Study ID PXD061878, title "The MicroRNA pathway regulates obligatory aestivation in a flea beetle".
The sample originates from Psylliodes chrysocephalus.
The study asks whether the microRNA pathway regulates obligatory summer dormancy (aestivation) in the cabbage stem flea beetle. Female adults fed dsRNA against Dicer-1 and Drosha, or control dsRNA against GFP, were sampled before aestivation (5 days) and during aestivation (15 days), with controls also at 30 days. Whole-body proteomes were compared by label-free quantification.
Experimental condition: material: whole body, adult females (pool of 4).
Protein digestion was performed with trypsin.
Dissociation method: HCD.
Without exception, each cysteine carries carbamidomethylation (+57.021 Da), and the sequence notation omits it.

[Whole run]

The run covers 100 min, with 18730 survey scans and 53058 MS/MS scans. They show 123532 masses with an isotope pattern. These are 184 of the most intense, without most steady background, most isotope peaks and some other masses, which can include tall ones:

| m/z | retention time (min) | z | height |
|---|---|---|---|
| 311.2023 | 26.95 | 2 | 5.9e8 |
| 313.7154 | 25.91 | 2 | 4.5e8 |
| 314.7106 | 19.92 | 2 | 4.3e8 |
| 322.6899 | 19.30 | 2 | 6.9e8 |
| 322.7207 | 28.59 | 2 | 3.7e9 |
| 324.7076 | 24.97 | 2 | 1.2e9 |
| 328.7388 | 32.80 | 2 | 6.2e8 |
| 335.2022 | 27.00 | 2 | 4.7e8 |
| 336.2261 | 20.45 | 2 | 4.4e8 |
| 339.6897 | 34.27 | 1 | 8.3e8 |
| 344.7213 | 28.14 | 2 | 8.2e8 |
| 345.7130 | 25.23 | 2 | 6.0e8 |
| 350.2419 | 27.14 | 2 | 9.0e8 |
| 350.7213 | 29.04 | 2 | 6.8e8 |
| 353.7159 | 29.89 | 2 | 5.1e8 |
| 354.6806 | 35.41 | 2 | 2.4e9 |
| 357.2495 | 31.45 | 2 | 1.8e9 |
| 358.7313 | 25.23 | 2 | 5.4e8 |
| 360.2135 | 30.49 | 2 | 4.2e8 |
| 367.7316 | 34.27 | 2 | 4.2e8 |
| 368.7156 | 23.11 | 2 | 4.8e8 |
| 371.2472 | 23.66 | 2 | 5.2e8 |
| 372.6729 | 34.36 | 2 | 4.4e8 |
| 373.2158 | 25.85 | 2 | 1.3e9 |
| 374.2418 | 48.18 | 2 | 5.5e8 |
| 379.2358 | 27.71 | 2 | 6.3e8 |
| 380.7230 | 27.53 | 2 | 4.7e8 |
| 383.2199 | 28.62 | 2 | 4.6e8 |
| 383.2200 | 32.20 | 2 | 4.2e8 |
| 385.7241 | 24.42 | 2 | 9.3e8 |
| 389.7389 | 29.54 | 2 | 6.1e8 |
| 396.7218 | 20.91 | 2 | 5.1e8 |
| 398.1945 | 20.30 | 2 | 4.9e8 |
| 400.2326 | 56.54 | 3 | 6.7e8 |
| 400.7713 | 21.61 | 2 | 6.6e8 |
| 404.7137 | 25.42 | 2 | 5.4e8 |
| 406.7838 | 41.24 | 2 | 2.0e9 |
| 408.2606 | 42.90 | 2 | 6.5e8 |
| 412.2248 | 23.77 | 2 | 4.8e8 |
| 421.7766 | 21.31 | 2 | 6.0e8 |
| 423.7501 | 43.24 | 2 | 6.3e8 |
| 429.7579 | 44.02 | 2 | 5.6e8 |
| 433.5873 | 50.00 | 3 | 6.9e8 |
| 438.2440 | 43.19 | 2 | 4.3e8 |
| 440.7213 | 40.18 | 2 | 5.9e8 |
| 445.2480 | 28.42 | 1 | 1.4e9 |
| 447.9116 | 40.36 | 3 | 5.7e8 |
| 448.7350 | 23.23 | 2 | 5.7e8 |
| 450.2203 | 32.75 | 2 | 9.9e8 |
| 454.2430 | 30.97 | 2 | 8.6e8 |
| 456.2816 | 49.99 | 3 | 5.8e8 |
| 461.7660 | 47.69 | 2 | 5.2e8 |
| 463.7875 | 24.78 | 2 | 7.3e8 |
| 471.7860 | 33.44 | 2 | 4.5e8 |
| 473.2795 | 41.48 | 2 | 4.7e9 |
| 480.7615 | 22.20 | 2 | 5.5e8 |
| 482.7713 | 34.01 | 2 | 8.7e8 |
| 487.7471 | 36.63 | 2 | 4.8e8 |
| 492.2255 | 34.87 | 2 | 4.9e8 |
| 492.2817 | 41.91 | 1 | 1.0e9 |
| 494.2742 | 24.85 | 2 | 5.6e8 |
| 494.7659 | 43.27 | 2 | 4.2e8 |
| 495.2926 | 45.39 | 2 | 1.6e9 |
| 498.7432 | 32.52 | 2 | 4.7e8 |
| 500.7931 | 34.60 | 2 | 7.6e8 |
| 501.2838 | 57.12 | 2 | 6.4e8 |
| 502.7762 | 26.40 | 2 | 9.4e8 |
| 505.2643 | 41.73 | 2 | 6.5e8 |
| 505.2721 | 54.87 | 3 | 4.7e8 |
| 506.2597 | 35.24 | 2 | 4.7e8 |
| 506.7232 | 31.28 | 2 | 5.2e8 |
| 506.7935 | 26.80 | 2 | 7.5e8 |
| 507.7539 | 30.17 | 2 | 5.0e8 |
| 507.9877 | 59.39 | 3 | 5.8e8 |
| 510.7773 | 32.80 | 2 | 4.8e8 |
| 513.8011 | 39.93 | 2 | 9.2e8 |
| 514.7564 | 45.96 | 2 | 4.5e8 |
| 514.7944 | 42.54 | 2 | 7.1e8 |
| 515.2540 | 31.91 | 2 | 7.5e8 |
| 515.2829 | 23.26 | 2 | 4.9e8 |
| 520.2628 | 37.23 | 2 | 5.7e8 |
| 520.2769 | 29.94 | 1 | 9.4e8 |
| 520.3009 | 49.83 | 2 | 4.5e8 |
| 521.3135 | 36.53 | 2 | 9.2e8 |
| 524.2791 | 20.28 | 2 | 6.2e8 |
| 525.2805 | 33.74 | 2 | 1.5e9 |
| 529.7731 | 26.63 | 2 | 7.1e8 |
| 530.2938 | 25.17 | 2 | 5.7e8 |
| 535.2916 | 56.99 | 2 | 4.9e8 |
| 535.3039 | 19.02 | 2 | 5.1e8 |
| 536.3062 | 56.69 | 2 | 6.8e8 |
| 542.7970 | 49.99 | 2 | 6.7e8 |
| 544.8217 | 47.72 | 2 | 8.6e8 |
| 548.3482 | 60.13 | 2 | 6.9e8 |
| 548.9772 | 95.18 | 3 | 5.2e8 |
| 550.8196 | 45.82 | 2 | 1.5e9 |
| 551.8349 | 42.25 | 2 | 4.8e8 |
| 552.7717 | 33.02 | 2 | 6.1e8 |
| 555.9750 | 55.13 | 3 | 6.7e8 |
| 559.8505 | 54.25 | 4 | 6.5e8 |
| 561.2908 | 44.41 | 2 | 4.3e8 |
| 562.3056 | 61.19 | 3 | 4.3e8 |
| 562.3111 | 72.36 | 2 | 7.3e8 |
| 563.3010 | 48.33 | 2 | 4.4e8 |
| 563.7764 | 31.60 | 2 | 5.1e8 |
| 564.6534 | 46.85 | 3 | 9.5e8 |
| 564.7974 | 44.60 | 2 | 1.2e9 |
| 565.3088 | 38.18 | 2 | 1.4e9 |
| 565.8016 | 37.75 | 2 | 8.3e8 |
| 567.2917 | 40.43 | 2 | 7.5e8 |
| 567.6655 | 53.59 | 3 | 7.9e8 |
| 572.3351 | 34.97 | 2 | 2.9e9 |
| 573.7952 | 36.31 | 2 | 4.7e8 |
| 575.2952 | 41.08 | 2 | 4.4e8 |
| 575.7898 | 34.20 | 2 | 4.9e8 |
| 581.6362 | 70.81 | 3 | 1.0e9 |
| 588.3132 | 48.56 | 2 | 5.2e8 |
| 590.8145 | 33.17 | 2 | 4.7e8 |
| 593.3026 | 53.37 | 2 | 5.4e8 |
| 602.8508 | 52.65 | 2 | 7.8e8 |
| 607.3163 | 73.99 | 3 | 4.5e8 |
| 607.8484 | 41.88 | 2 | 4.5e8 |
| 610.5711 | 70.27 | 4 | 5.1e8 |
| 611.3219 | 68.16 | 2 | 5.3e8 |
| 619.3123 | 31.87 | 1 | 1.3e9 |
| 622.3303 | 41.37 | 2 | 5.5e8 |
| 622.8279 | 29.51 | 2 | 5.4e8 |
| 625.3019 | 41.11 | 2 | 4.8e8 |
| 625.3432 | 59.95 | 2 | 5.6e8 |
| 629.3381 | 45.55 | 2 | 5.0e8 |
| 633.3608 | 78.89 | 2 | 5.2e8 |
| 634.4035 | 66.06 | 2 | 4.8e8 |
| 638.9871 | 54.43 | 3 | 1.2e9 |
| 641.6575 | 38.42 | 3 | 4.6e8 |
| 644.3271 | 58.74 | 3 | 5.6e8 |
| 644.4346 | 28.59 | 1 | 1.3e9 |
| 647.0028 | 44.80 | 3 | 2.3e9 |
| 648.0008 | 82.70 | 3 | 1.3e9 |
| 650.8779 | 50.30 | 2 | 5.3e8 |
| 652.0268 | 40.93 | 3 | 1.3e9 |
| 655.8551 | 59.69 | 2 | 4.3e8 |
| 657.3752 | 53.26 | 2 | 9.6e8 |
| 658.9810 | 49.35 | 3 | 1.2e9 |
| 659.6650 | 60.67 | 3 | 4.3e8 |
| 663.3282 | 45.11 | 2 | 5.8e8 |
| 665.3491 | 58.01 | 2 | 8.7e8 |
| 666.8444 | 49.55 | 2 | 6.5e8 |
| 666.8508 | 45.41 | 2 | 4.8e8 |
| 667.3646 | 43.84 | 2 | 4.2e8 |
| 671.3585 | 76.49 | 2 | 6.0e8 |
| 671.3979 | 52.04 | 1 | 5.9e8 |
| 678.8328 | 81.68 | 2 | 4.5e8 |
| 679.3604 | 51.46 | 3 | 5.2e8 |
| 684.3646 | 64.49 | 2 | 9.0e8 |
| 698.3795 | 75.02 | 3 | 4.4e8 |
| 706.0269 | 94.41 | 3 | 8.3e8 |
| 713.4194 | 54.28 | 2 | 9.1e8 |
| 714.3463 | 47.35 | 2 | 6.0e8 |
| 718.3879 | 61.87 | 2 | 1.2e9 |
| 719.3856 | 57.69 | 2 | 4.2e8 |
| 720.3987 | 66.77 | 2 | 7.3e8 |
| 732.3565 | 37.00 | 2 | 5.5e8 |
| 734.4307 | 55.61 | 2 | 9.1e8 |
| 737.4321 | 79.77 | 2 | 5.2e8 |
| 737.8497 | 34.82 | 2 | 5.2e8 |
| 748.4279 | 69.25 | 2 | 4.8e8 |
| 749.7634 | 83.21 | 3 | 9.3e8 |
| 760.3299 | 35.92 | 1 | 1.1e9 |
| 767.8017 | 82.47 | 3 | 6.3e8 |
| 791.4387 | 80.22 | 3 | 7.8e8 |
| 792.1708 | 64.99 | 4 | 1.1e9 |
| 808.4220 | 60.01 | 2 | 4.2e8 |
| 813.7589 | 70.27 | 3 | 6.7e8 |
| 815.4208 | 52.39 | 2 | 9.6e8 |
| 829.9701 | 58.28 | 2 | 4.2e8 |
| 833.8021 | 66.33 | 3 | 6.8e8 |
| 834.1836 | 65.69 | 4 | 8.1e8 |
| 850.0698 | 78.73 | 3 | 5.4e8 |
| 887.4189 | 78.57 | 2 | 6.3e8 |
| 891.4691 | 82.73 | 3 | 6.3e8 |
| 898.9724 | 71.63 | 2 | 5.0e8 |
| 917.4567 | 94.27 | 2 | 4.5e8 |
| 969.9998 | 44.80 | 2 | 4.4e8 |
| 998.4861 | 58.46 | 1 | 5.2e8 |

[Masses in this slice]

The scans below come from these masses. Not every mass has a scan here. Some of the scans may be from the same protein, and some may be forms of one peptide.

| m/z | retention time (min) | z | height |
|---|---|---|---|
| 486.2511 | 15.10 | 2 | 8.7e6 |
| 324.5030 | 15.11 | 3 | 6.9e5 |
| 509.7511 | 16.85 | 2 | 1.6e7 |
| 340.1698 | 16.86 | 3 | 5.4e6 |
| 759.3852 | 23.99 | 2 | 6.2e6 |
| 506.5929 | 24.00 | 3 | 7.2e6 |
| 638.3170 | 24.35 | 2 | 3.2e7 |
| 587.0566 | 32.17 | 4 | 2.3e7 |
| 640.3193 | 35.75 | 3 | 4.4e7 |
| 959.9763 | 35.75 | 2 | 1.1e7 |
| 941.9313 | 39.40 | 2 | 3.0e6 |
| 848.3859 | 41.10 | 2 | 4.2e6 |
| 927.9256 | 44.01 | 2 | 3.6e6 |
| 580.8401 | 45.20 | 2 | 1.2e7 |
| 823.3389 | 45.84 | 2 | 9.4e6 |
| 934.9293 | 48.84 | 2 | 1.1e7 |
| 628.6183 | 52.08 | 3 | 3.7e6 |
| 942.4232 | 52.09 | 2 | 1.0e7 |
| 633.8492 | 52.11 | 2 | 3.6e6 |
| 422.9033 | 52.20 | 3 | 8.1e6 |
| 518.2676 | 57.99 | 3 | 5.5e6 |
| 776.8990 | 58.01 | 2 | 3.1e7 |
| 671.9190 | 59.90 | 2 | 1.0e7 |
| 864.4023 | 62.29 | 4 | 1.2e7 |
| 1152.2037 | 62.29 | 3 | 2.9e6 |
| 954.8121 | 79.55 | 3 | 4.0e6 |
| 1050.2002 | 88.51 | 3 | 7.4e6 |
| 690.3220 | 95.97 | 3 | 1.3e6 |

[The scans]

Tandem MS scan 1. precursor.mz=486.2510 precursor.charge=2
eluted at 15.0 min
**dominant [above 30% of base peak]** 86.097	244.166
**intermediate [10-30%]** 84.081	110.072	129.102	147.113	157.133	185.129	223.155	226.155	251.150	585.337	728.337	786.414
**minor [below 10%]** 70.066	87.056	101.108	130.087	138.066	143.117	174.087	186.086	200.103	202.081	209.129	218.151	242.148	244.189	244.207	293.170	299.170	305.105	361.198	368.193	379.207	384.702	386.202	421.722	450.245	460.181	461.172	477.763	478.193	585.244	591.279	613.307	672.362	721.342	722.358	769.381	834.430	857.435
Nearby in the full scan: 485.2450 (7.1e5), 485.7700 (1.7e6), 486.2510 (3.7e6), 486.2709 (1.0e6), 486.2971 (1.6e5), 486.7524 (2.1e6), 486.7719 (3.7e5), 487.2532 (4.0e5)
Peptide candidates: {"HIQAYDPK": "99%"}
Protein: Glutamine synthetase (PSYICH_LOCUS2371, A0A9P0G9M5)
Identified fragments: P immonium = 70.07 | K-NH3 immonium = 84.08 | L/I immonium = 86.10 | K immonium = 101.11 | H immonium = 110.07 | y1-H2O = 129.10 | y1-NH3 = 130.09 | y1 = 147.11 | internal QA = 200.10 | a2 = 223.16 | y2-H2O = 226.16 | internal IQ = 242.15 | y2 = 244.17 | b2 = 251.15 | b3-H2O = 361.20 | b3 = 379.21 | b4 = 450.25 | internal QAYD = 478.19 | b5 = 613.31 | y6 = 721.34 | b6 = 728.34 | y7 = 834.43

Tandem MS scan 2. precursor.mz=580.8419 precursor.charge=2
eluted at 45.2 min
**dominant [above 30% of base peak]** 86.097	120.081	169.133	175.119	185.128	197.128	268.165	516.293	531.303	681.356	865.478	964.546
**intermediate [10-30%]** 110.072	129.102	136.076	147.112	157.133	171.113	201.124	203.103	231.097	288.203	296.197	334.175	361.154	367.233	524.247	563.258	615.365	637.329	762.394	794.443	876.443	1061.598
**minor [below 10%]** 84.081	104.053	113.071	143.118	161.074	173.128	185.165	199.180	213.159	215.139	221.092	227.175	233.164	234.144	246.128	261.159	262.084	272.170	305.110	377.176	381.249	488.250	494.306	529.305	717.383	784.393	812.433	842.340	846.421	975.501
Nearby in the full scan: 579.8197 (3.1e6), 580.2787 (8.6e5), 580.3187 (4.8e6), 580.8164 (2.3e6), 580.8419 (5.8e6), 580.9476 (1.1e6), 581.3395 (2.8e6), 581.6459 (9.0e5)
Peptide candidates: {"VPVALTYELR": "90%"}
Protein: Zinc carboxypeptidase A 1 (PSYICH_LOCUS3746, A0A9P0CLT2)
Identified fragments: L/I immonium = 86.10 | Y immonium = 136.08 | internal VA-CO = 143.12 | internal AL-CO = 157.13 | a2 = 169.13 | internal VA = 171.11 | y1 = 175.12 | internal AL = 185.13 | b2 = 197.13 | internal LT = 215.14 | internal PVA = 268.17 | y2 = 288.20 | b3 = 296.20 | b4 = 367.23 | internal PVAL = 381.25 | y9^2 = 531.30 | y5 = 681.36 | y6 = 794.44 | y7 = 865.48 | y8 = 964.55 | y9 = 1061.60
Further peaks fit a co-eluting peptide: TETMHQNLFLFSDR/3 at m/z 580.28, with b2 = 231.10 | y3 = 377.18 | y4 = 524.25 | y5 = 637.33 | b7 = 842.34

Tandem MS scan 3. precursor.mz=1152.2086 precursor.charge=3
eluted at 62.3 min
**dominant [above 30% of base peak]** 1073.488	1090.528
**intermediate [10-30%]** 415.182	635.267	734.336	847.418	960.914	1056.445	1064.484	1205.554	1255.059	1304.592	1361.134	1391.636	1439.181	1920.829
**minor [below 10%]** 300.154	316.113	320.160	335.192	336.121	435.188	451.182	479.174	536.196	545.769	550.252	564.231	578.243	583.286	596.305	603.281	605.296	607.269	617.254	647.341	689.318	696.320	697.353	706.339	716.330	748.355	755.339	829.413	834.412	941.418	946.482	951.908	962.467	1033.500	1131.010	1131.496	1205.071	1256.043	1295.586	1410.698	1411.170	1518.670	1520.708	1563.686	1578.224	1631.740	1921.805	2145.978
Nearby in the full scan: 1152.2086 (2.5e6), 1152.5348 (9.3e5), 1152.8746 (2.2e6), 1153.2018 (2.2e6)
Peptide candidates: {"VAEDYGVIVTFDPKPMEGDWN[+0.9840]GAGAHTNFSTK": "90%"}
Protein: Glutamine synthetase (PSYICH_LOCUS2371, A0A9P0G9M5)
Identified fragments: b3 = 300.15 | internal AED = 316.11 | internal YGV = 320.16 | y3 = 335.19 | internal DYG = 336.12 | b4 = 415.18 | internal DYGV = 435.19 | internal AEDY = 479.17 | y11^2 = 545.77 | a5 = 550.25 | b5 = 578.24 | y5 = 596.31 | y12^2 = 603.28 | a6 = 607.27 | b6-H2O = 617.25 | b6 = 635.27 | y13^2 = 696.32 | y6 = 697.35 | a7 = 706.34 | b7-H2O = 716.33 | b7 = 734.34 | b8-H2O = 829.41 | y7 = 834.41 | b8 = 847.42 | b9 = 946.48 | y18-H2O^2 = 951.91 | y18^2 = 960.91 | y9 = 962.47 | y10 = 1033.50 | y20-H2O^2 = 1064.48 | y20^2 = 1073.49 | y11 = 1090.53 | y21^2 = 1131.01 | y12 = 1205.55 | y23^2 = 1255.06 | y24-H2O^2 = 1295.59 | y24^2 = 1304.59 | y25^2 = 1361.13 | y13 = 1391.64 | y27^2 = 1439.18 | y28^2 = 1520.71 | y15 = 1563.69 | y29^2 = 1578.22 | y18 = 1920.83 | y20 = 2145.98

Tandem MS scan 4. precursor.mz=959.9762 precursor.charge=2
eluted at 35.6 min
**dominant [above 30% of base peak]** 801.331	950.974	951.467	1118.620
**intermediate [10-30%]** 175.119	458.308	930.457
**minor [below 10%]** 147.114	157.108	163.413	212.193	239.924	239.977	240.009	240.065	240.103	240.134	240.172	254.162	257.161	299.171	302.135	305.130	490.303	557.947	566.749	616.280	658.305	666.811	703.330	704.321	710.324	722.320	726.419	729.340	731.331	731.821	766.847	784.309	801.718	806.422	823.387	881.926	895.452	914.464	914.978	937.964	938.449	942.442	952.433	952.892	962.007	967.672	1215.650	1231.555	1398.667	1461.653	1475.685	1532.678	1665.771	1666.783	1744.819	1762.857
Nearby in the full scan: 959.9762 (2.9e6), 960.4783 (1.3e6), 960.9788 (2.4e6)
Peptide candidates: {"RPASNCDPYAVTEAIVR": "99%"}
Protein: Glutamine synthetase (PSYICH_LOCUS2371, A0A9P0G9M5)
Identified fragments: y1-H2O = 157.11 | y1 = 175.12 | b2 = 254.16 | y2-NH3 = 257.16 | internal TEA = 302.14 | y4 = 458.31 | b10^2 = 566.75 | b11^2 = 616.28 | b12^2 = 666.81 | b13-H2O^2 = 722.32 | b13^2 = 731.33 | b14^2 = 766.85 | b7-NH3 = 784.31 | b7 = 801.33 | b15^2 = 823.39 | y16^2 = 881.93 | parent-H2O^2 = 950.97 | parent-NH3^2 = 951.47 | y10 = 1118.62 | y11-H2O = 1215.65 | b11 = 1231.56 | b13 = 1461.65 | b14 = 1532.68 | y15 = 1665.77 | y15 iso1 = 1666.78 | b16 = 1744.82 | y16 = 1762.86

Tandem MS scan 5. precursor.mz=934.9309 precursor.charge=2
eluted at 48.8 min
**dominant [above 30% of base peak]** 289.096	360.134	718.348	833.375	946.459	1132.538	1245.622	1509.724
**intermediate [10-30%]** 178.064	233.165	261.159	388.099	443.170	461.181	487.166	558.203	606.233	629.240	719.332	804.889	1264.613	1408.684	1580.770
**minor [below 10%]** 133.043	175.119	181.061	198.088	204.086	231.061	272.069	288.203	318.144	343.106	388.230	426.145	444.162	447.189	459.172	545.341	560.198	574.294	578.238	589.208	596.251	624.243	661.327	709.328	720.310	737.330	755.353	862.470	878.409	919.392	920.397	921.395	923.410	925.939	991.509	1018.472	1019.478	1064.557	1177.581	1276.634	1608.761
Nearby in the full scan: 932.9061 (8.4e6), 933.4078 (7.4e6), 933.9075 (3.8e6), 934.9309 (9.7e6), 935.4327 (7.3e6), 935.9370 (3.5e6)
Peptide candidates: no reliable match

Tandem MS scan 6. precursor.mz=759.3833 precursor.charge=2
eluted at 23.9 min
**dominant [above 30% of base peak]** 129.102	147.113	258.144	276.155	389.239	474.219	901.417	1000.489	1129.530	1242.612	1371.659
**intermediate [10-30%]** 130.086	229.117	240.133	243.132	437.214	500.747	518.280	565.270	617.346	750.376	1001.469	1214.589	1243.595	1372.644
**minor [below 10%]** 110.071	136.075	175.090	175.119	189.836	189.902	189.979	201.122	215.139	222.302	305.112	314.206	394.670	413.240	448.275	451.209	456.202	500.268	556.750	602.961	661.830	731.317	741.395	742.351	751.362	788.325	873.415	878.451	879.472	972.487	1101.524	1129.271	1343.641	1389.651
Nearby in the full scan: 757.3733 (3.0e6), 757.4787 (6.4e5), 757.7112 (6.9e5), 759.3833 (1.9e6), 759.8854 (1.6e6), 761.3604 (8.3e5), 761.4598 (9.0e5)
Peptide candidates: {"AMREENGIVEIEK": "95%"}
Protein: Glutamine synthetase (PSYICH_LOCUS2371, A0A9P0G9M5)
Identified fragments: y1-H2O = 129.10 | y1-NH3 = 130.09 | y1 = 147.11 | a2 = 175.09 | internal VE-CO = 201.12 | internal EI-CO = 215.14 | internal VE = 229.12 | internal EI = 243.13 | y2-H2O = 258.14 | y2 = 276.16 | y3 = 389.24 | b7^2 = 394.67 | b8^2 = 451.21 | y4-H2O = 500.27 | b9^2 = 500.75 | y4 = 518.28 | b10-NH3^2 = 556.75 | b10^2 = 565.27 | y5 = 617.35 | b6 = 731.32 | parent-H2O^2 = 750.38 | b7 = 788.33 | b8 = 901.42 | a9 = 972.49 | b9 = 1000.49 | b10 = 1129.53 | b11 = 1242.61 | b12 = 1371.66

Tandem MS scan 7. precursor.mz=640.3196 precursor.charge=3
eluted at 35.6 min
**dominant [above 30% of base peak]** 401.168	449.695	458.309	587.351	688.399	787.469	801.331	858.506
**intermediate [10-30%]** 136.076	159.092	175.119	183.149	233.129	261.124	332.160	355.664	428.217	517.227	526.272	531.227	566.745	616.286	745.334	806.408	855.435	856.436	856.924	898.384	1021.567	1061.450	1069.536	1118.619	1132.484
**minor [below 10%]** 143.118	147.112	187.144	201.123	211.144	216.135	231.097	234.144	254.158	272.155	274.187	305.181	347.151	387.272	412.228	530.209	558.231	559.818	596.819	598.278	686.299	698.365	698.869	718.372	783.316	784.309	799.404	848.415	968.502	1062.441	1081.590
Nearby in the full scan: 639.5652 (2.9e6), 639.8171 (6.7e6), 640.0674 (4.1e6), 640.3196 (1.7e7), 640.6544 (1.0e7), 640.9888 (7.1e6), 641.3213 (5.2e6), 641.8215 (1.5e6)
The same neutral mass as scan 4, in a different charge state and at about the same time. The peaks in common include that scan's b2, b7, b10^2, b11^2, y1, y4 and y10.
Peptide candidates: {"RPASNCDPYAVTEAIVR": "99%"}
Protein: Glutamine synthetase (PSYICH_LOCUS2371, A0A9P0G9M5)
Identified fragments: Y immonium = 136.08 | y1 = 175.12 | internal VT = 201.12 | internal TE = 231.10 | internal PY-CO = 233.13 | b2 = 254.16 | internal PY = 261.12 | y2 = 274.19 | internal PYA = 332.16 | y3 = 387.27 | b7^2 = 401.17 | b4 = 412.23 | b8^2 = 449.70 | y4 = 458.31 | b5 = 526.27 | b9^2 = 531.23 | b10-NH3^2 = 558.23 | y10^2 = 559.82 | b10^2 = 566.75 | y5 = 587.35 | b11^2 = 616.29 | b6 = 686.30 | y6 = 688.40 | b7-H2O = 783.32 | b7-NH3 = 784.31 | y7 = 787.47 | b7 = 801.33 | y8 = 858.51 | b8 = 898.38 | y9 = 1021.57 | b9 = 1061.45 | y10 = 1118.62 | b10 = 1132.48

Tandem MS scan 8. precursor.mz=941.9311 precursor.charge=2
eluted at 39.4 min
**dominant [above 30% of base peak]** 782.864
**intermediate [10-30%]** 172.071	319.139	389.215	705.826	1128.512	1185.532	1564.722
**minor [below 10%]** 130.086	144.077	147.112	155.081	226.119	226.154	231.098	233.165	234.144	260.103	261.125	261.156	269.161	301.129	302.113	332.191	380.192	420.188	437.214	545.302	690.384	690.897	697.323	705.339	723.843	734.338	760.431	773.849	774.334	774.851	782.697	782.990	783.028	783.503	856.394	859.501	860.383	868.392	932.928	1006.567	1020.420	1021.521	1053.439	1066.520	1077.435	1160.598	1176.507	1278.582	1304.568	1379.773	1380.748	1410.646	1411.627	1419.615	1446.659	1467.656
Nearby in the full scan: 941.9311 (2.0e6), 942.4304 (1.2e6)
Peptide candidates: {"NGFPGPQGPYYCGVGANK": "99%"}
Protein: Glutamine synthetase (PSYICH_LOCUS2371, A0A9P0G9M5)
Identified fragments: y1-NH3 = 130.09 | a2 = 144.08 | y1 = 147.11 | internal PG = 155.08 | b2 = 172.07 | internal PQ = 226.12 | internal PY = 261.13 | y2 = 261.16 | b3-H2O = 301.13 | b3-NH3 = 302.11 | b3 = 319.14 | y3 = 332.19 | internal PGPQ = 380.19 | y4 = 389.22 | internal PGPQG = 437.21 | y6 = 545.30 | y7 = 705.34 | y13^2 = 705.83 | y14^2 = 734.34 | y15^2 = 782.86 | y16^2 = 856.39 | y8 = 868.39 | parent-H2O^2 = 932.93 | y10 = 1128.51 | y11 = 1185.53 | y13 = 1410.65 | y14 = 1467.66 | y15 = 1564.72

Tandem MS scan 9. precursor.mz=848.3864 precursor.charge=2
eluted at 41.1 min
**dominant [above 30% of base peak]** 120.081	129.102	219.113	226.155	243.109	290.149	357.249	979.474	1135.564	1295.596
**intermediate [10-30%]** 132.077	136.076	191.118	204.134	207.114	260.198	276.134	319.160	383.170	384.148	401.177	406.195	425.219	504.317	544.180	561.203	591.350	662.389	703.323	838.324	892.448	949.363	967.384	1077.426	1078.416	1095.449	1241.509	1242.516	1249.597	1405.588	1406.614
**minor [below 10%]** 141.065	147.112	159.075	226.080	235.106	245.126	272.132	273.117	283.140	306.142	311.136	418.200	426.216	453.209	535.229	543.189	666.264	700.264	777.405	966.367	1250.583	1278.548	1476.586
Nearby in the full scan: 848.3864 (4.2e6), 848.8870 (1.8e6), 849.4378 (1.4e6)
Peptide candidates: {"GTNQCGVSDDASFPKL": "99%"}
Protein: Uncharacterized protein (PSYICH_LOCUS68, A0A9P0CEG4)
Identified fragments: F immonium = 120.08 | b2-H2O = 141.07 | b2 = 159.08 | internal SF-CO = 207.11 | internal PK = 226.16 | internal SF = 235.11 | internal NQ = 243.11 | a3 = 245.13 | y2 = 260.20 | b3 = 273.12 | internal ASF = 306.14 | y3 = 357.25 | b4-H2O = 383.17 | b4-NH3 = 384.15 | b4 = 401.18 | y4 = 504.32 | b5-H2O = 543.19 | b5-NH3 = 544.18 | b5 = 561.20 | y5 = 591.35 | y6 = 662.39 | b7-NH3 = 700.26 | y13-H2O^2 = 703.32 | y7 = 777.41 | y8 = 892.45 | y9 = 979.47 | y11 = 1135.56 | y12-NH3 = 1278.55 | y12 = 1295.60 | y13-NH3 = 1406.61

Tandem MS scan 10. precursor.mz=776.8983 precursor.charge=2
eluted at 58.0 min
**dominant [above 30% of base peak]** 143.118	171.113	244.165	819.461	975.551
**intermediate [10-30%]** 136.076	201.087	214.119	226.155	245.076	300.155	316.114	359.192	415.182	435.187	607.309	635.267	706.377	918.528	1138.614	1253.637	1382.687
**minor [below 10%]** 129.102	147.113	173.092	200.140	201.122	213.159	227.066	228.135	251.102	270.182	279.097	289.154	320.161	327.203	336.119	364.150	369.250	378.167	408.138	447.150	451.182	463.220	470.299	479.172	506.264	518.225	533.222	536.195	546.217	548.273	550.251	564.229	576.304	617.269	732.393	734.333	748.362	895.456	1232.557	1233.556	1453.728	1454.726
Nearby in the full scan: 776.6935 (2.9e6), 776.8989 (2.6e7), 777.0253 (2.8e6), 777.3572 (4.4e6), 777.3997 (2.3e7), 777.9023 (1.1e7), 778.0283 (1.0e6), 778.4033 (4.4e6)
Relative to scan 3, the neutral mass is about 1901.82 Da lighter. Shared peaks include scan 3's b3, b4, b6 and b7.
Peptide candidates: {"VAEDYGVIVTFDPK": "99%"}
Protein: Glutamine synthetase (PSYICH_LOCUS2371, A0A9P0G9M5)
Identified fragments: y1-H2O = 129.10 | Y immonium = 136.08 | a2 = 143.12 | y1 = 147.11 | b2 = 171.11 | internal AE-CO = 173.09 | internal AE = 201.09 | internal VT = 201.12 | internal VI = 213.16 | y2-H2O = 226.16 | internal ED-H2O = 227.07 | y2 = 244.17 | internal ED = 245.08 | internal DY-CO = 251.10 | internal GVI = 270.18 | internal DY = 279.10 | b3 = 300.16 | internal AED = 316.11 | internal YGV = 320.16 | internal DYG = 336.12 | y3 = 359.19 | internal TFD = 364.15 | internal GVIV = 369.25 | internal EDY = 408.14 | b4 = 415.18 | internal DYGV = 435.19 | internal VTFD = 463.22 | y4 = 506.26 | y5 = 607.31 | b6 = 635.27 | y6 = 706.38 | b7 = 734.33 | y7 = 819.46 | y8 = 918.53 | y9 = 975.55 | y10 = 1138.61 | y11 = 1253.64 | y12 = 1382.69 | y13 = 1453.73 | y13 iso1 = 1454.73

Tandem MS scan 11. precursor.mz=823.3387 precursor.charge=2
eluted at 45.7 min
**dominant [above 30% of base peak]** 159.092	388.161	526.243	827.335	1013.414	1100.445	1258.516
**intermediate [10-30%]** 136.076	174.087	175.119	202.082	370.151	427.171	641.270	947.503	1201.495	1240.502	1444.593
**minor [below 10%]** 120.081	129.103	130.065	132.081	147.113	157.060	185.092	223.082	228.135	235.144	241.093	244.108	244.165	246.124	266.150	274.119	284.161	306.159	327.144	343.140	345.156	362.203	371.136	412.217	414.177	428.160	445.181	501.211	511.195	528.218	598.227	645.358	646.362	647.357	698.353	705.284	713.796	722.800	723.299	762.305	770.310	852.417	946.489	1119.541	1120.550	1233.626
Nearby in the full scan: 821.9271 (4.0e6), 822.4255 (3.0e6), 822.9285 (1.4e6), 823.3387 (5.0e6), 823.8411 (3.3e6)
Peptide candidates: {"NSWGTSWGEDGYMR": "99%"}
Protein: Uncharacterized protein (PSYICH_LOCUS68, A0A9P0CEG4)
Identified fragments: Y immonium = 136.08 | W immonium = 159.09 | a2 = 174.09 | y1 = 175.12 | b2 = 202.08 | internal WG = 244.11 | internal SW-CO = 246.12 | internal SW = 274.12 | y2 = 306.16 | internal WGT-H2O = 327.14 | internal WGT = 345.16 | b3-H2O = 370.15 | b3-NH3 = 371.14 | b3 = 388.16 | b4-H2O = 427.17 | b4-NH3 = 428.16 | b4 = 445.18 | y4 = 526.24 | b5-H2O = 528.22 | y5 = 641.27 | y12-H2O^2 = 713.80 | y12^2 = 722.80 | y12^2 iso1 = 723.30 | y6 = 770.31 | y7 = 827.34 | y8 = 1013.41 | y9 = 1100.45 | y10 = 1201.50 | y11-H2O = 1240.50 | y11 = 1258.52 | y12 = 1444.59

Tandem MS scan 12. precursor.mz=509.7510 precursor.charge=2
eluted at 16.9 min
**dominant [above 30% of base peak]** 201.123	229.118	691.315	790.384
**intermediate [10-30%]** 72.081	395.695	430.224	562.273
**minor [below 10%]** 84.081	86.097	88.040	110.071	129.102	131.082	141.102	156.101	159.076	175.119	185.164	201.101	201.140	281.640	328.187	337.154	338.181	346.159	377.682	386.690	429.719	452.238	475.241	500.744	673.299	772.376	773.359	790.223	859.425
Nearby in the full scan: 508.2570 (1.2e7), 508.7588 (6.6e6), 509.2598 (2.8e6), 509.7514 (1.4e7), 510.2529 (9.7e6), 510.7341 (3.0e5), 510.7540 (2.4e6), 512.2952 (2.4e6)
Peptide candidates: {"DIVESHYR": "99%"}
Protein: Glutamine synthetase (PSYICH_LOCUS2371, A0A9P0G9M5)
Identified fragments: V immonium = 72.08 | L/I immonium = 86.10 | a1 = 88.04 | H immonium = 110.07 | y1 = 175.12 | a2 = 201.12 | b2 = 229.12 | y4^2 = 281.64 | b3 = 328.19 | y5-H2O^2 = 337.15 | y2 = 338.18 | y5^2 = 346.16 | y6-H2O^2 = 386.69 | y6^2 = 395.70 | y7^2 = 452.24 | y3 = 475.24 | parent-H2O^2 = 500.74 | y4 = 562.27 | y5-H2O = 673.30 | y5 = 691.32 | y6-H2O = 772.38 | y6-NH3 = 773.36 | y6 = 790.38

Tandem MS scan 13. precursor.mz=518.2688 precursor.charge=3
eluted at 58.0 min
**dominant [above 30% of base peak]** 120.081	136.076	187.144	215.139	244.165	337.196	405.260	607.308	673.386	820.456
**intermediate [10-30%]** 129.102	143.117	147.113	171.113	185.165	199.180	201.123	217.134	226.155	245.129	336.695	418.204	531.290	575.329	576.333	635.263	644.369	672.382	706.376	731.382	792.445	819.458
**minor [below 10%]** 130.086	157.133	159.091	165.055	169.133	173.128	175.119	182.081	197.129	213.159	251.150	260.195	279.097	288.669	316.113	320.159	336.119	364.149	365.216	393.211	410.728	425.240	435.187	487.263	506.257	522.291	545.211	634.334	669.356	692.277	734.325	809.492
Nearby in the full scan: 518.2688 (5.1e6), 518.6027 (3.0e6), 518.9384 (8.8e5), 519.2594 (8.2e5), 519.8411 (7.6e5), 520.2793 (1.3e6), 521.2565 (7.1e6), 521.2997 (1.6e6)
Same neutral mass as scan 10, in a different charge state and at about the same time. Shared peaks include that scan's b6, b7, y1, y2, y4, y5, y6 and y7.
Peptide candidates: {"VAEDYGVIVTFDPK": "99%"}
Protein: Glutamine synthetase (PSYICH_LOCUS2371, A0A9P0G9M5)
Identified fragments: F immonium = 120.08 | y1-H2O = 129.10 | y1-NH3 = 130.09 | Y immonium = 136.08 | a2 = 143.12 | y1 = 147.11 | b2 = 171.11 | y2-H2O = 226.16 | y2 = 244.17 | internal AED = 316.11 | internal YGV = 320.16 | internal DYG = 336.12 | internal TFD = 364.15 | internal DYGV = 435.19 | y4 = 506.26 | y5 = 607.31 | b6 = 635.26 | y6 = 706.38 | b7 = 734.33 | y7 = 819.46

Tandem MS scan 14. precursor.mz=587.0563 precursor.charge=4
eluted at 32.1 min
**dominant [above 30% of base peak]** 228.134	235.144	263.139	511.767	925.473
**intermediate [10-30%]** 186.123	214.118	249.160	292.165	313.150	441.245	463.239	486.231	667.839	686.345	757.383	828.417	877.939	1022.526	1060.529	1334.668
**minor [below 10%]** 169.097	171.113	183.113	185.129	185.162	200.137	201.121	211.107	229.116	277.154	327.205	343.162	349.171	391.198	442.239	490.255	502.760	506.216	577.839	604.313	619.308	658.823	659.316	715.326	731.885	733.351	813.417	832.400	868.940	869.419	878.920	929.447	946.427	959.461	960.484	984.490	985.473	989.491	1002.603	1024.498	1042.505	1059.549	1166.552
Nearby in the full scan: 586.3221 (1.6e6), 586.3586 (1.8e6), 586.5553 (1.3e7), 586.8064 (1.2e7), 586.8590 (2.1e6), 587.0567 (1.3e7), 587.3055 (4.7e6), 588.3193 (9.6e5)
Peptide candidates: unassigned
Seems to contain ions of: VYLNVEYKPAGSPPAASLHSDK/4 at m/z 586.56, with b2 = 263.14 | y3 = 349.17 | y4 = 486.23 | y6 = 686.35 | y7 = 757.38 | y8 = 828.42 | y9 = 925.47 | y10 = 1022.53 | y14 = 1334.67

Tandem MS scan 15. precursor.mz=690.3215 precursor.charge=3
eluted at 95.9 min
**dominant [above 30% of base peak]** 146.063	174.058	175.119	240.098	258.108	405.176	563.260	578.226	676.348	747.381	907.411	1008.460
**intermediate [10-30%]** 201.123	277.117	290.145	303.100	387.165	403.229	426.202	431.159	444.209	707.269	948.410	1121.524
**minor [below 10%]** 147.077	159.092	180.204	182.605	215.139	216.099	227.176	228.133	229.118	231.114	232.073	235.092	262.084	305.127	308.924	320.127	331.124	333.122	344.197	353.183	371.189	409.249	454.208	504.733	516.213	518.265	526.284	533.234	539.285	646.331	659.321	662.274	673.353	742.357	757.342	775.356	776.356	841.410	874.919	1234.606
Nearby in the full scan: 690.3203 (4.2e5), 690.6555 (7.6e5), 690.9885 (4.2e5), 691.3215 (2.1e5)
Peptide candidates: {"[+42.0106]-MEQFEQLLTCAICLDR": "99%"}
Protein: RING finger protein nhl-1 (PSYICH_LOCUS5131, A0A9P0CT90)
Identified fragments: a1 = 146.06 | b1 = 174.06 | y1 = 175.12 | internal LD-CO = 201.12 | internal LT = 215.14 | internal LL = 227.18 | internal LD = 229.12 | internal CA = 232.07 | internal EQ-H2O = 240.10 | internal EQ = 258.11 | internal TC = 262.08 | internal FE = 277.12 | y2 = 290.15 | b2 = 303.10 | internal TCA = 333.12 | internal EQL-H2O = 353.18 | internal EQL = 371.19 | internal EQF-H2O = 387.17 | y3 = 403.23 | internal EQF = 405.18 | b3 = 431.16 | y7^2 = 454.21 | y8^2 = 504.73 | internal QFEQ = 533.23 | y4 = 563.26 | b4 = 578.23 | y5-NH3 = 659.32 | y5 = 676.35 | b5 = 707.27 | y6 = 747.38 | y14-H2O^2 = 874.92 | y7 = 907.41 | b7 = 948.41 | y8 = 1008.46

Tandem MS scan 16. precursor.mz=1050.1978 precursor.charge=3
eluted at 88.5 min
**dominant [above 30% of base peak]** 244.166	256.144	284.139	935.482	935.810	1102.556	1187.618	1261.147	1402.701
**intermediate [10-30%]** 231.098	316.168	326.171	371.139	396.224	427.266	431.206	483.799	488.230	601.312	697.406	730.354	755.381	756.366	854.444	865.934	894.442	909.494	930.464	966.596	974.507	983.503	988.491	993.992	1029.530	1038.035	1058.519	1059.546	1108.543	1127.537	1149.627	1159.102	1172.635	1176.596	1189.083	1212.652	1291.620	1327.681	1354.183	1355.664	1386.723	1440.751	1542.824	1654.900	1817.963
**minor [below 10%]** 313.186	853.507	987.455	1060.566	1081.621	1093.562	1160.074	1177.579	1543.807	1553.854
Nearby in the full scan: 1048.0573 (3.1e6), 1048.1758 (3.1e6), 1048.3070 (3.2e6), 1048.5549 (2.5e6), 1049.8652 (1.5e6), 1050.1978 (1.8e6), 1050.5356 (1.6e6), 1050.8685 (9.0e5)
Peptide candidates: {"ETIPWFGIEQEYTLLDMDLRPLGWPK selected as M+1": "99%"}
Protein: Glutamine synthetase (PSYICH_LOCUS2371, A0A9P0G9M5)
Identified fragments: b2 = 231.10 | y2 = 244.17 | internal PW-CO = 256.14 | internal PW = 284.14 | b3-H2O = 326.17 | internal PWF = 431.21 | y8^2 = 483.80 | internal PWFG = 488.23 | internal PWFGI = 601.31 | y6 = 697.41 | internal PWFGIE = 730.35 | b6-H2O = 756.37 | y7 = 853.51 | y15^2 = 909.49 | y23^3 = 935.48 | y23^3 iso1 = 935.81 | y8 = 966.60 | y17-NH3^2 = 1029.53 | y17^2 = 1038.04 | y9 = 1081.62 | y18-H2O^2 = 1093.56 | y18^2 = 1102.56 | y19^2 = 1159.10 | y20^2 = 1187.62 | y10 = 1212.65 | y21^2 = 1261.15 | y11 = 1327.68 | y22^2 = 1354.18 | y23^2 = 1402.70 | y12 = 1440.75 | y13 = 1553.85 | y14 = 1654.90 | y15 = 1817.96

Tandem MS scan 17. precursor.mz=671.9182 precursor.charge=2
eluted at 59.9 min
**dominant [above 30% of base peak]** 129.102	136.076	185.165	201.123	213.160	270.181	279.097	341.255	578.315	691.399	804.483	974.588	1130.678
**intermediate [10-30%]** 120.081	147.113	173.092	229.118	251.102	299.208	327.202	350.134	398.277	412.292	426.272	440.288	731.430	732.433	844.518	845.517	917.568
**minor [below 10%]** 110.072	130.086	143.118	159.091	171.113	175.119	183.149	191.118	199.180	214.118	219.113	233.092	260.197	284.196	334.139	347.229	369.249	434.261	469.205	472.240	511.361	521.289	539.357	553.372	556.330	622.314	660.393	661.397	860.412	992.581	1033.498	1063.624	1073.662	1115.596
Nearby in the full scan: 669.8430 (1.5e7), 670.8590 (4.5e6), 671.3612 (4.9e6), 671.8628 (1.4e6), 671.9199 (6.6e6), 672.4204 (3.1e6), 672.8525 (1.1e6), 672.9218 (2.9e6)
Peptide candidates: {"VLGVGIILGSSTVK": "99%"}
Protein: Mannose-P-dolichol utilization defect 1 protein homolog (PSYICH_LOCUS11896, A0A9P0GFI8)
Identified fragments: y1-H2O = 129.10 | y1-NH3 = 130.09 | internal LG-CO = 143.12 | y1 = 147.11 | internal LG = 171.11 | a2 = 185.17 | internal TV = 201.12 | b2 = 213.16 | internal GVG = 214.12 | b3 = 270.18 | internal GII = 284.20 | internal LGVG = 327.20 | a4 = 341.26 | y3 = 347.23 | b4 = 369.25 | a5 = 398.28 | b5 = 426.27 | y4 = 434.26 | a6 = 511.36 | y5 = 521.29 | b6 = 539.36 | y6 = 578.32 | y7 = 691.40 | y8 = 804.48 | y9 = 917.57 | y10 = 974.59 | y11 = 1073.66 | y12 = 1130.68
Further peaks fit a co-eluting peptide: YDAFLASEALIK/2 at m/z 670.86, with y2 = 260.20 | b2 = 279.10 | b3 = 350.13 | y6 = 660.39 | y7 = 731.43 | y8 = 844.52

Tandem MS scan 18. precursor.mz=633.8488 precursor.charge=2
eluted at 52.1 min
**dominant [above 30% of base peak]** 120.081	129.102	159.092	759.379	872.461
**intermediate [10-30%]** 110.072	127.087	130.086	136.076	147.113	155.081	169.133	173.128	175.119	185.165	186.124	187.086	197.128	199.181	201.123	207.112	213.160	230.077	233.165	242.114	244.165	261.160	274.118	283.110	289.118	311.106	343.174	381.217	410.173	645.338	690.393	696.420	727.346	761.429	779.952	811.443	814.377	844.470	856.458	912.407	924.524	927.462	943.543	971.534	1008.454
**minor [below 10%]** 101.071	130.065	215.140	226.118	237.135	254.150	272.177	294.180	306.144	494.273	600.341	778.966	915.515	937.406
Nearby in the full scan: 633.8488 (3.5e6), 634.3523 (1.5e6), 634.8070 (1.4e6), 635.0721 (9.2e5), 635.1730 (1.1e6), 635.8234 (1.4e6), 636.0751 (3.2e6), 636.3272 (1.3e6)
Peptide candidates: {"GVWLDSLIHAR": "90%"}
Protein: Zinc carboxypeptidase A 1 (PSYICH_LOCUS3746, A0A9P0CLT2)
Identified fragments: H immonium = 110.07 | a2 = 129.10 | W immonium = 159.09 | y1 = 175.12 | b3 = 343.17 | y6 = 696.42 | y7 = 811.44 | y8 = 924.52

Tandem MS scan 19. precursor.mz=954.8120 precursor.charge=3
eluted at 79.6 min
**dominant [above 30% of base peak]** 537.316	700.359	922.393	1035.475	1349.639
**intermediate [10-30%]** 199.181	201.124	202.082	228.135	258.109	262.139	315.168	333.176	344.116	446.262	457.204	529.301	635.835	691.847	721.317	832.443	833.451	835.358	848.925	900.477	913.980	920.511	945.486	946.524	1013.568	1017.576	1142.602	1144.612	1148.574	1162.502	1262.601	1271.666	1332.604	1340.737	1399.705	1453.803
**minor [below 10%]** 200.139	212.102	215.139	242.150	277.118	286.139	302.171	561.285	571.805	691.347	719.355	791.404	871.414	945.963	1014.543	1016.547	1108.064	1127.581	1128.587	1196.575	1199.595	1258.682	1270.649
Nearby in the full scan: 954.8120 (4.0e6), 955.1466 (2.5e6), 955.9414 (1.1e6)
Peptide candidates: {"SLTNLKENLEQEISNILSNCDLADK selected as M+1": "99%"}
Protein: RING finger protein nhl-1 (PSYICH_LOCUS5131, A0A9P0CT90)
Identified fragments: internal NL-CO = 200.14 | b2 = 201.12 | internal SN = 202.08 | internal LT = 215.14 | internal NL = 228.14 | internal EQ = 258.11 | y2 = 262.14 | b3 = 302.17 | y3-H2O = 315.17 | y3 = 333.18 | y4 = 446.26 | b5 = 529.30 | y5 = 561.29 | b10^2 = 571.81 | b11^2 = 635.84 | b12-H2O^2 = 691.35 | b12-NH3^2 = 691.85 | b12^2 = 700.36 | y6 = 721.32 | b14-H2O^2 = 791.40 | y7 = 835.36 | b15-NH3^2 = 848.93 | b8 = 900.48 | b16^2 = 913.98 | y8 = 922.39 | b9 = 1013.57 | y9 = 1035.48 | b10 = 1142.60 | y11 = 1262.60 | b11 = 1270.65 | y12-NH3 = 1332.60 | y12 = 1349.64 | b12 = 1399.71

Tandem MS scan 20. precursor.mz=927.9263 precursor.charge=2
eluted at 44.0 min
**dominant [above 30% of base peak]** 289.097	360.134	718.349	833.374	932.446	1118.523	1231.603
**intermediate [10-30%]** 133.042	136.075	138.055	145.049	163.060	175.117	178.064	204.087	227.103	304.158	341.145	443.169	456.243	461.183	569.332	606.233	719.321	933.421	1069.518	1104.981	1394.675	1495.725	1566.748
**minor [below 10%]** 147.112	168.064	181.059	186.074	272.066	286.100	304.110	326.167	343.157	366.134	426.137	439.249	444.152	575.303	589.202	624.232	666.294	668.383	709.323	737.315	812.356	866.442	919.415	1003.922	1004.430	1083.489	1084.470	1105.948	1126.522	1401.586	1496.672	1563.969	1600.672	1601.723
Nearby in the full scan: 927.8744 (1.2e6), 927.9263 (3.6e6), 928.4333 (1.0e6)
Peptide candidates: {"CQATYIWVDGSGENVR": "99%"}
Protein: Glutamine synthetase (PSYICH_LOCUS2371, A0A9P0G9M5)
Identified fragments: a1 = 133.04 | Y immonium = 136.08 | y1 = 175.12 | b2-NH3 = 272.07 | b2 = 289.10 | b3 = 360.13 | b4-H2O = 443.17 | b4-NH3 = 444.15 | b4 = 461.18 | b5-H2O = 606.23 | y7 = 718.35 | b6-H2O = 719.32 | y8 = 833.37 | parent-NH3^2 = 919.42 | y9 = 932.45 | y10 = 1118.52 | y11 = 1231.60 | y12 = 1394.68 | y13 = 1495.73 | y14 = 1566.75

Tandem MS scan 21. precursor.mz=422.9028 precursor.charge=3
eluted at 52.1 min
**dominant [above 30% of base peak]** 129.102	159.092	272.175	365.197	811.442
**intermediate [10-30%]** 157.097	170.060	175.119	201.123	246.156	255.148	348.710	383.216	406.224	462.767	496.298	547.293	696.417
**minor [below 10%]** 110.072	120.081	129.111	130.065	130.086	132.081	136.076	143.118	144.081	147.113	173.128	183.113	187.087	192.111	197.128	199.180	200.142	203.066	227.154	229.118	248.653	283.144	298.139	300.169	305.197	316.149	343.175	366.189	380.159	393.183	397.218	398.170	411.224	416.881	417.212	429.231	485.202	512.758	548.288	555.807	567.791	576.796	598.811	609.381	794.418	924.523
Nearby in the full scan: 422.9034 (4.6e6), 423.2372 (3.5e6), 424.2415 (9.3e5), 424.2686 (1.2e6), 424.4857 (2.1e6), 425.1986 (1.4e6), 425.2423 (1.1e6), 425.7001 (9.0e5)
Same neutral mass as scan 18, in a different charge state and at about the same time. The peaks in common include scan 18's b3, y1, y6, y7 and y8.
Peptide candidates: {"GVWLDSLIHAR": "99%"}
Protein: Zinc carboxypeptidase A 1 (PSYICH_LOCUS3746, A0A9P0CLT2)
Identified fragments: H immonium = 110.07 | a2 = 129.10 | b2 = 157.10 | W immonium = 159.09 | internal SL-CO = 173.13 | y1 = 175.12 | internal SL-H2O = 183.11 | y3^2 = 192.11 | internal SL = 201.12 | internal DS = 203.07 | internal LD = 229.12 | y2 = 246.16 | y4^2 = 248.65 | internal WL-CO = 272.18 | internal LDS-H2O = 298.14 | internal WL = 300.17 | y5^2 = 305.20 | internal LDS = 316.15 | b3 = 343.18 | y6^2 = 348.71 | y3-NH3 = 366.19 | y3 = 383.22 | y7-H2O^2 = 397.22 | y7^2 = 406.22 | internal LDSL = 429.23 | y8^2 = 462.77 | y4 = 496.30 | y9-NH3^2 = 547.29 | y9^2 = 555.81 | y5 = 609.38 | y6 = 696.42 | y7-NH3 = 794.42 | y7 = 811.44 | y8 = 924.52

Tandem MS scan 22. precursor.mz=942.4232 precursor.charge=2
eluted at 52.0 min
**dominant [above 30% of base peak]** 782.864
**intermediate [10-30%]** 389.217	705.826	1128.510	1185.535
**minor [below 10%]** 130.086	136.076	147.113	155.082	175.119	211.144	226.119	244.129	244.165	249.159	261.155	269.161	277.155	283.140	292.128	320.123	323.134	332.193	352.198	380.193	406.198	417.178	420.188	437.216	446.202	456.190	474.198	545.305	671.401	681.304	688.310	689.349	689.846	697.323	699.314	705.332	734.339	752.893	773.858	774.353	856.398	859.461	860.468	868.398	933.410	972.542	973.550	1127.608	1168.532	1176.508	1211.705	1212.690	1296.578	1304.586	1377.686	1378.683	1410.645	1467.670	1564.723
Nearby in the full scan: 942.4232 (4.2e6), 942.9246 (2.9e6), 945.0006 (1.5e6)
Against scan 8, the neutral mass is about 0.98 Da heavier. The peaks in common include scan 8's y11, y13, y13^2, y14, y14^2, y15, y15^2 and y16^2. Shifted by that mass: scan 8's b3 to 320.12.
Peptide candidates: {"N[+0.9840]GFPGPQGPYYCGVGANK": "98%"}
Protein: Glutamine synthetase (PSYICH_LOCUS2371, A0A9P0G9M5)
Identified fragments: y1-NH3 = 130.09 | Y immonium = 136.08 | y1 = 147.11 | internal PG = 155.08 | internal PQ = 226.12 | y2-NH3 = 244.13 | y2 = 261.16 | internal GPQ = 283.14 | a3 = 292.13 | b3 = 320.12 | y3 = 332.19 | internal PGPQ = 380.19 | y4 = 389.22 | b4 = 417.18 | internal PGPQG = 437.22 | a5 = 446.20 | b5-H2O = 456.19 | b5 = 474.20 | y6 = 545.31 | b7-H2O = 681.30 | y7-NH3 = 688.31 | b7 = 699.31 | y7 = 705.33 | y13^2 = 705.83 | y14^2 = 734.34 | y15-NH3^2 = 774.35 | y15^2 = 782.86 | y16^2 = 856.40 | y8 = 868.40 | parent-H2O^2 = 933.41 | y10 = 1128.51 | y11 = 1185.54 | y12-NH3 = 1296.58 | y13 = 1410.65 | y14 = 1467.67 | y15 = 1564.72

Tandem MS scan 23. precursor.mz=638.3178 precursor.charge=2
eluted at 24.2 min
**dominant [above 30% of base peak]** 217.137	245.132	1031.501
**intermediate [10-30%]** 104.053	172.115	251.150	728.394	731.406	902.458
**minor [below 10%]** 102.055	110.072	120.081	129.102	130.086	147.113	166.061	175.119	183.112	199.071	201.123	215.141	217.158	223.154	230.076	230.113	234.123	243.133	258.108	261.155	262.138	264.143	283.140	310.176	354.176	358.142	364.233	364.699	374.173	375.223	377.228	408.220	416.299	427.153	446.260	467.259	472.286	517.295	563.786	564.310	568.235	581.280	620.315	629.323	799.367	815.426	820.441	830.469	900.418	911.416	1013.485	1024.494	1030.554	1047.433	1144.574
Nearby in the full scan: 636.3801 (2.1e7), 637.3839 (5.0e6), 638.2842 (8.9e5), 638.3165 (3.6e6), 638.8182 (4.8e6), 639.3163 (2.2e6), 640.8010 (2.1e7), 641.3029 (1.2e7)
Peptide candidates: {"MLESSPNAALDK": "99%"}
Protein: Glutamine synthetase (PSYICH_LOCUS2371, A0A9P0G9M5)
Identified fragments: E immonium = 102.06 | M immonium = 104.05 | y1-H2O = 129.10 | y1-NH3 = 130.09 | y1 = 147.11 | internal LE-CO = 215.14 | a2 = 217.14 | internal LE = 243.13 | b2 = 245.13 | y2 = 262.14 | internal PNA = 283.14 | internal PNAA = 354.18 | y7^2 = 364.70 | b3 = 374.17 | y3 = 375.22 | y8^2 = 408.22 | y4 = 446.26 | internal PNAAL = 467.26 | y5 = 517.30 | y11-H2O^2 = 563.79 | y7 = 728.39 | y8 = 815.43 | y9 = 902.46 | y10-H2O = 1013.49 | y10 = 1031.50 | y11 = 1144.57

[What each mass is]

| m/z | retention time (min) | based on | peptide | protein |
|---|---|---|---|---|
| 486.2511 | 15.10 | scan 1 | HIQAYDPK | Glutamine synthetase (A0A9P0G9M5) |
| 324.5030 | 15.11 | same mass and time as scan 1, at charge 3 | HIQAYDPK | Glutamine synthetase (A0A9P0G9M5) |
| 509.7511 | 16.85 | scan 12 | DIVESHYR | Glutamine synthetase (A0A9P0G9M5) |
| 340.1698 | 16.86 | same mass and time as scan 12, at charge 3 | DIVESHYR | Glutamine synthetase (A0A9P0G9M5) |
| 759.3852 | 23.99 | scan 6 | AMREENGIVEIEK | Glutamine synthetase (A0A9P0G9M5) |
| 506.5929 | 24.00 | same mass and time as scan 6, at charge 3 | AMREENGIVEIEK | Glutamine synthetase (A0A9P0G9M5) |
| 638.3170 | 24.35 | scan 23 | MLESSPNAALDK | Glutamine synthetase (A0A9P0G9M5) |
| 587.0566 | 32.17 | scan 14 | unknown | - |
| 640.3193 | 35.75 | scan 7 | RPASNCDPYAVTEAIVR | Glutamine synthetase (A0A9P0G9M5) |
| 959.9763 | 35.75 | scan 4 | RPASNCDPYAVTEAIVR | Glutamine synthetase (A0A9P0G9M5) |
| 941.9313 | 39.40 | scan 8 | NGFPGPQGPYYCGVGANK | Glutamine synthetase (A0A9P0G9M5) |
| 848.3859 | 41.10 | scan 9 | GTNQCGVSDDASFPKL | Uncharacterized protein (A0A9P0CEG4) |
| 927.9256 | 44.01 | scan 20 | CQATYIWVDGSGENVR | Glutamine synthetase (A0A9P0G9M5) |
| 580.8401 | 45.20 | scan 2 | VPVALTYELR | Zinc carboxypeptidase A 1 (A0A9P0CLT2) |
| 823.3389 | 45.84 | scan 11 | NSWGTSWGEDGYMR | Uncharacterized protein (A0A9P0CEG4) |
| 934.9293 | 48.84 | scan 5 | unknown | - |
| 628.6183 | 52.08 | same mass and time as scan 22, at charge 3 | N[+0.9840]GFPGPQGPYYCGVGANK | Glutamine synthetase (A0A9P0G9M5) |
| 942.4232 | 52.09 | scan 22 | N[+0.9840]GFPGPQGPYYCGVGANK | Glutamine synthetase (A0A9P0G9M5) |
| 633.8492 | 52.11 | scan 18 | GVWLDSLIHAR | Zinc carboxypeptidase A 1 (A0A9P0CLT2) |
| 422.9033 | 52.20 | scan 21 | GVWLDSLIHAR | Zinc carboxypeptidase A 1 (A0A9P0CLT2) |
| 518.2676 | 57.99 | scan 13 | VAEDYGVIVTFDPK | Glutamine synthetase (A0A9P0G9M5) |
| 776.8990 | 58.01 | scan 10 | VAEDYGVIVTFDPK | Glutamine synthetase (A0A9P0G9M5) |
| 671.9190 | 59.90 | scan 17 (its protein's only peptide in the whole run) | VLGVGIILGSSTVK | Mannose-P-dolichol utilization defect 1 protein homolog (A0A9P0GFI8) (rests on one peptide) |
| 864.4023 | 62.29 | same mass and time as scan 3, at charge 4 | VAEDYGVIVTFDPKPMEGDWN[+0.9840]GAGAHTNFSTK | Glutamine synthetase (A0A9P0G9M5) |
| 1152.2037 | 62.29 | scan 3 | VAEDYGVIVTFDPKPMEGDWN[+0.9840]GAGAHTNFSTK | Glutamine synthetase (A0A9P0G9M5) |
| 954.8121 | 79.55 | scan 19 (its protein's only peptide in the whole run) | SLTNLKENLEQEISNILSNCDLADK selected as M+1 | RING finger protein nhl-1 (A0A9P0CT90) (rests on one peptide) |
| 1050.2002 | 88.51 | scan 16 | ETIPWFGIEQEYTLLDMDLRPLGWPK selected as M+1 | Glutamine synthetase (A0A9P0G9M5) |
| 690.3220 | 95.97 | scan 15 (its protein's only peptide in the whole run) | [+42.0106]-MEQFEQLLTCAICLDR | RING finger protein nhl-1 (A0A9P0CT90) (rests on one peptide) |

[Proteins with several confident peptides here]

- Scans 1, 3, 4, 6, 7, 8, 10, 12, 13, 16, 20, 22 and 23: 10 peptides of Glutamine synthetase (PSYICH_LOCUS2371, A0A9P0G9M5). These scans cover residues 4-15, 31-46, 131-174, 179-186, 233-277, 289-296 and 346-362 of its 368 residues.
- Scans 2, 18 and 21: 2 peptides of Zinc carboxypeptidase A 1 (PSYICH_LOCUS3746, A0A9P0CLT2). These scans cover residues 173-183 and 374-383 of its 427 residues.
- Scans 9 and 11: 2 peptides of Uncharacterized protein (PSYICH_LOCUS68, A0A9P0CEG4). These scans cover residues 287-300 and 304-319 of its 319 residues.
- Scans 15 and 19: 2 peptides of RING finger protein nhl-1 (PSYICH_LOCUS5131, A0A9P0CT90). These scans cover residues 1-16 and 203-227 of its 1233 residues.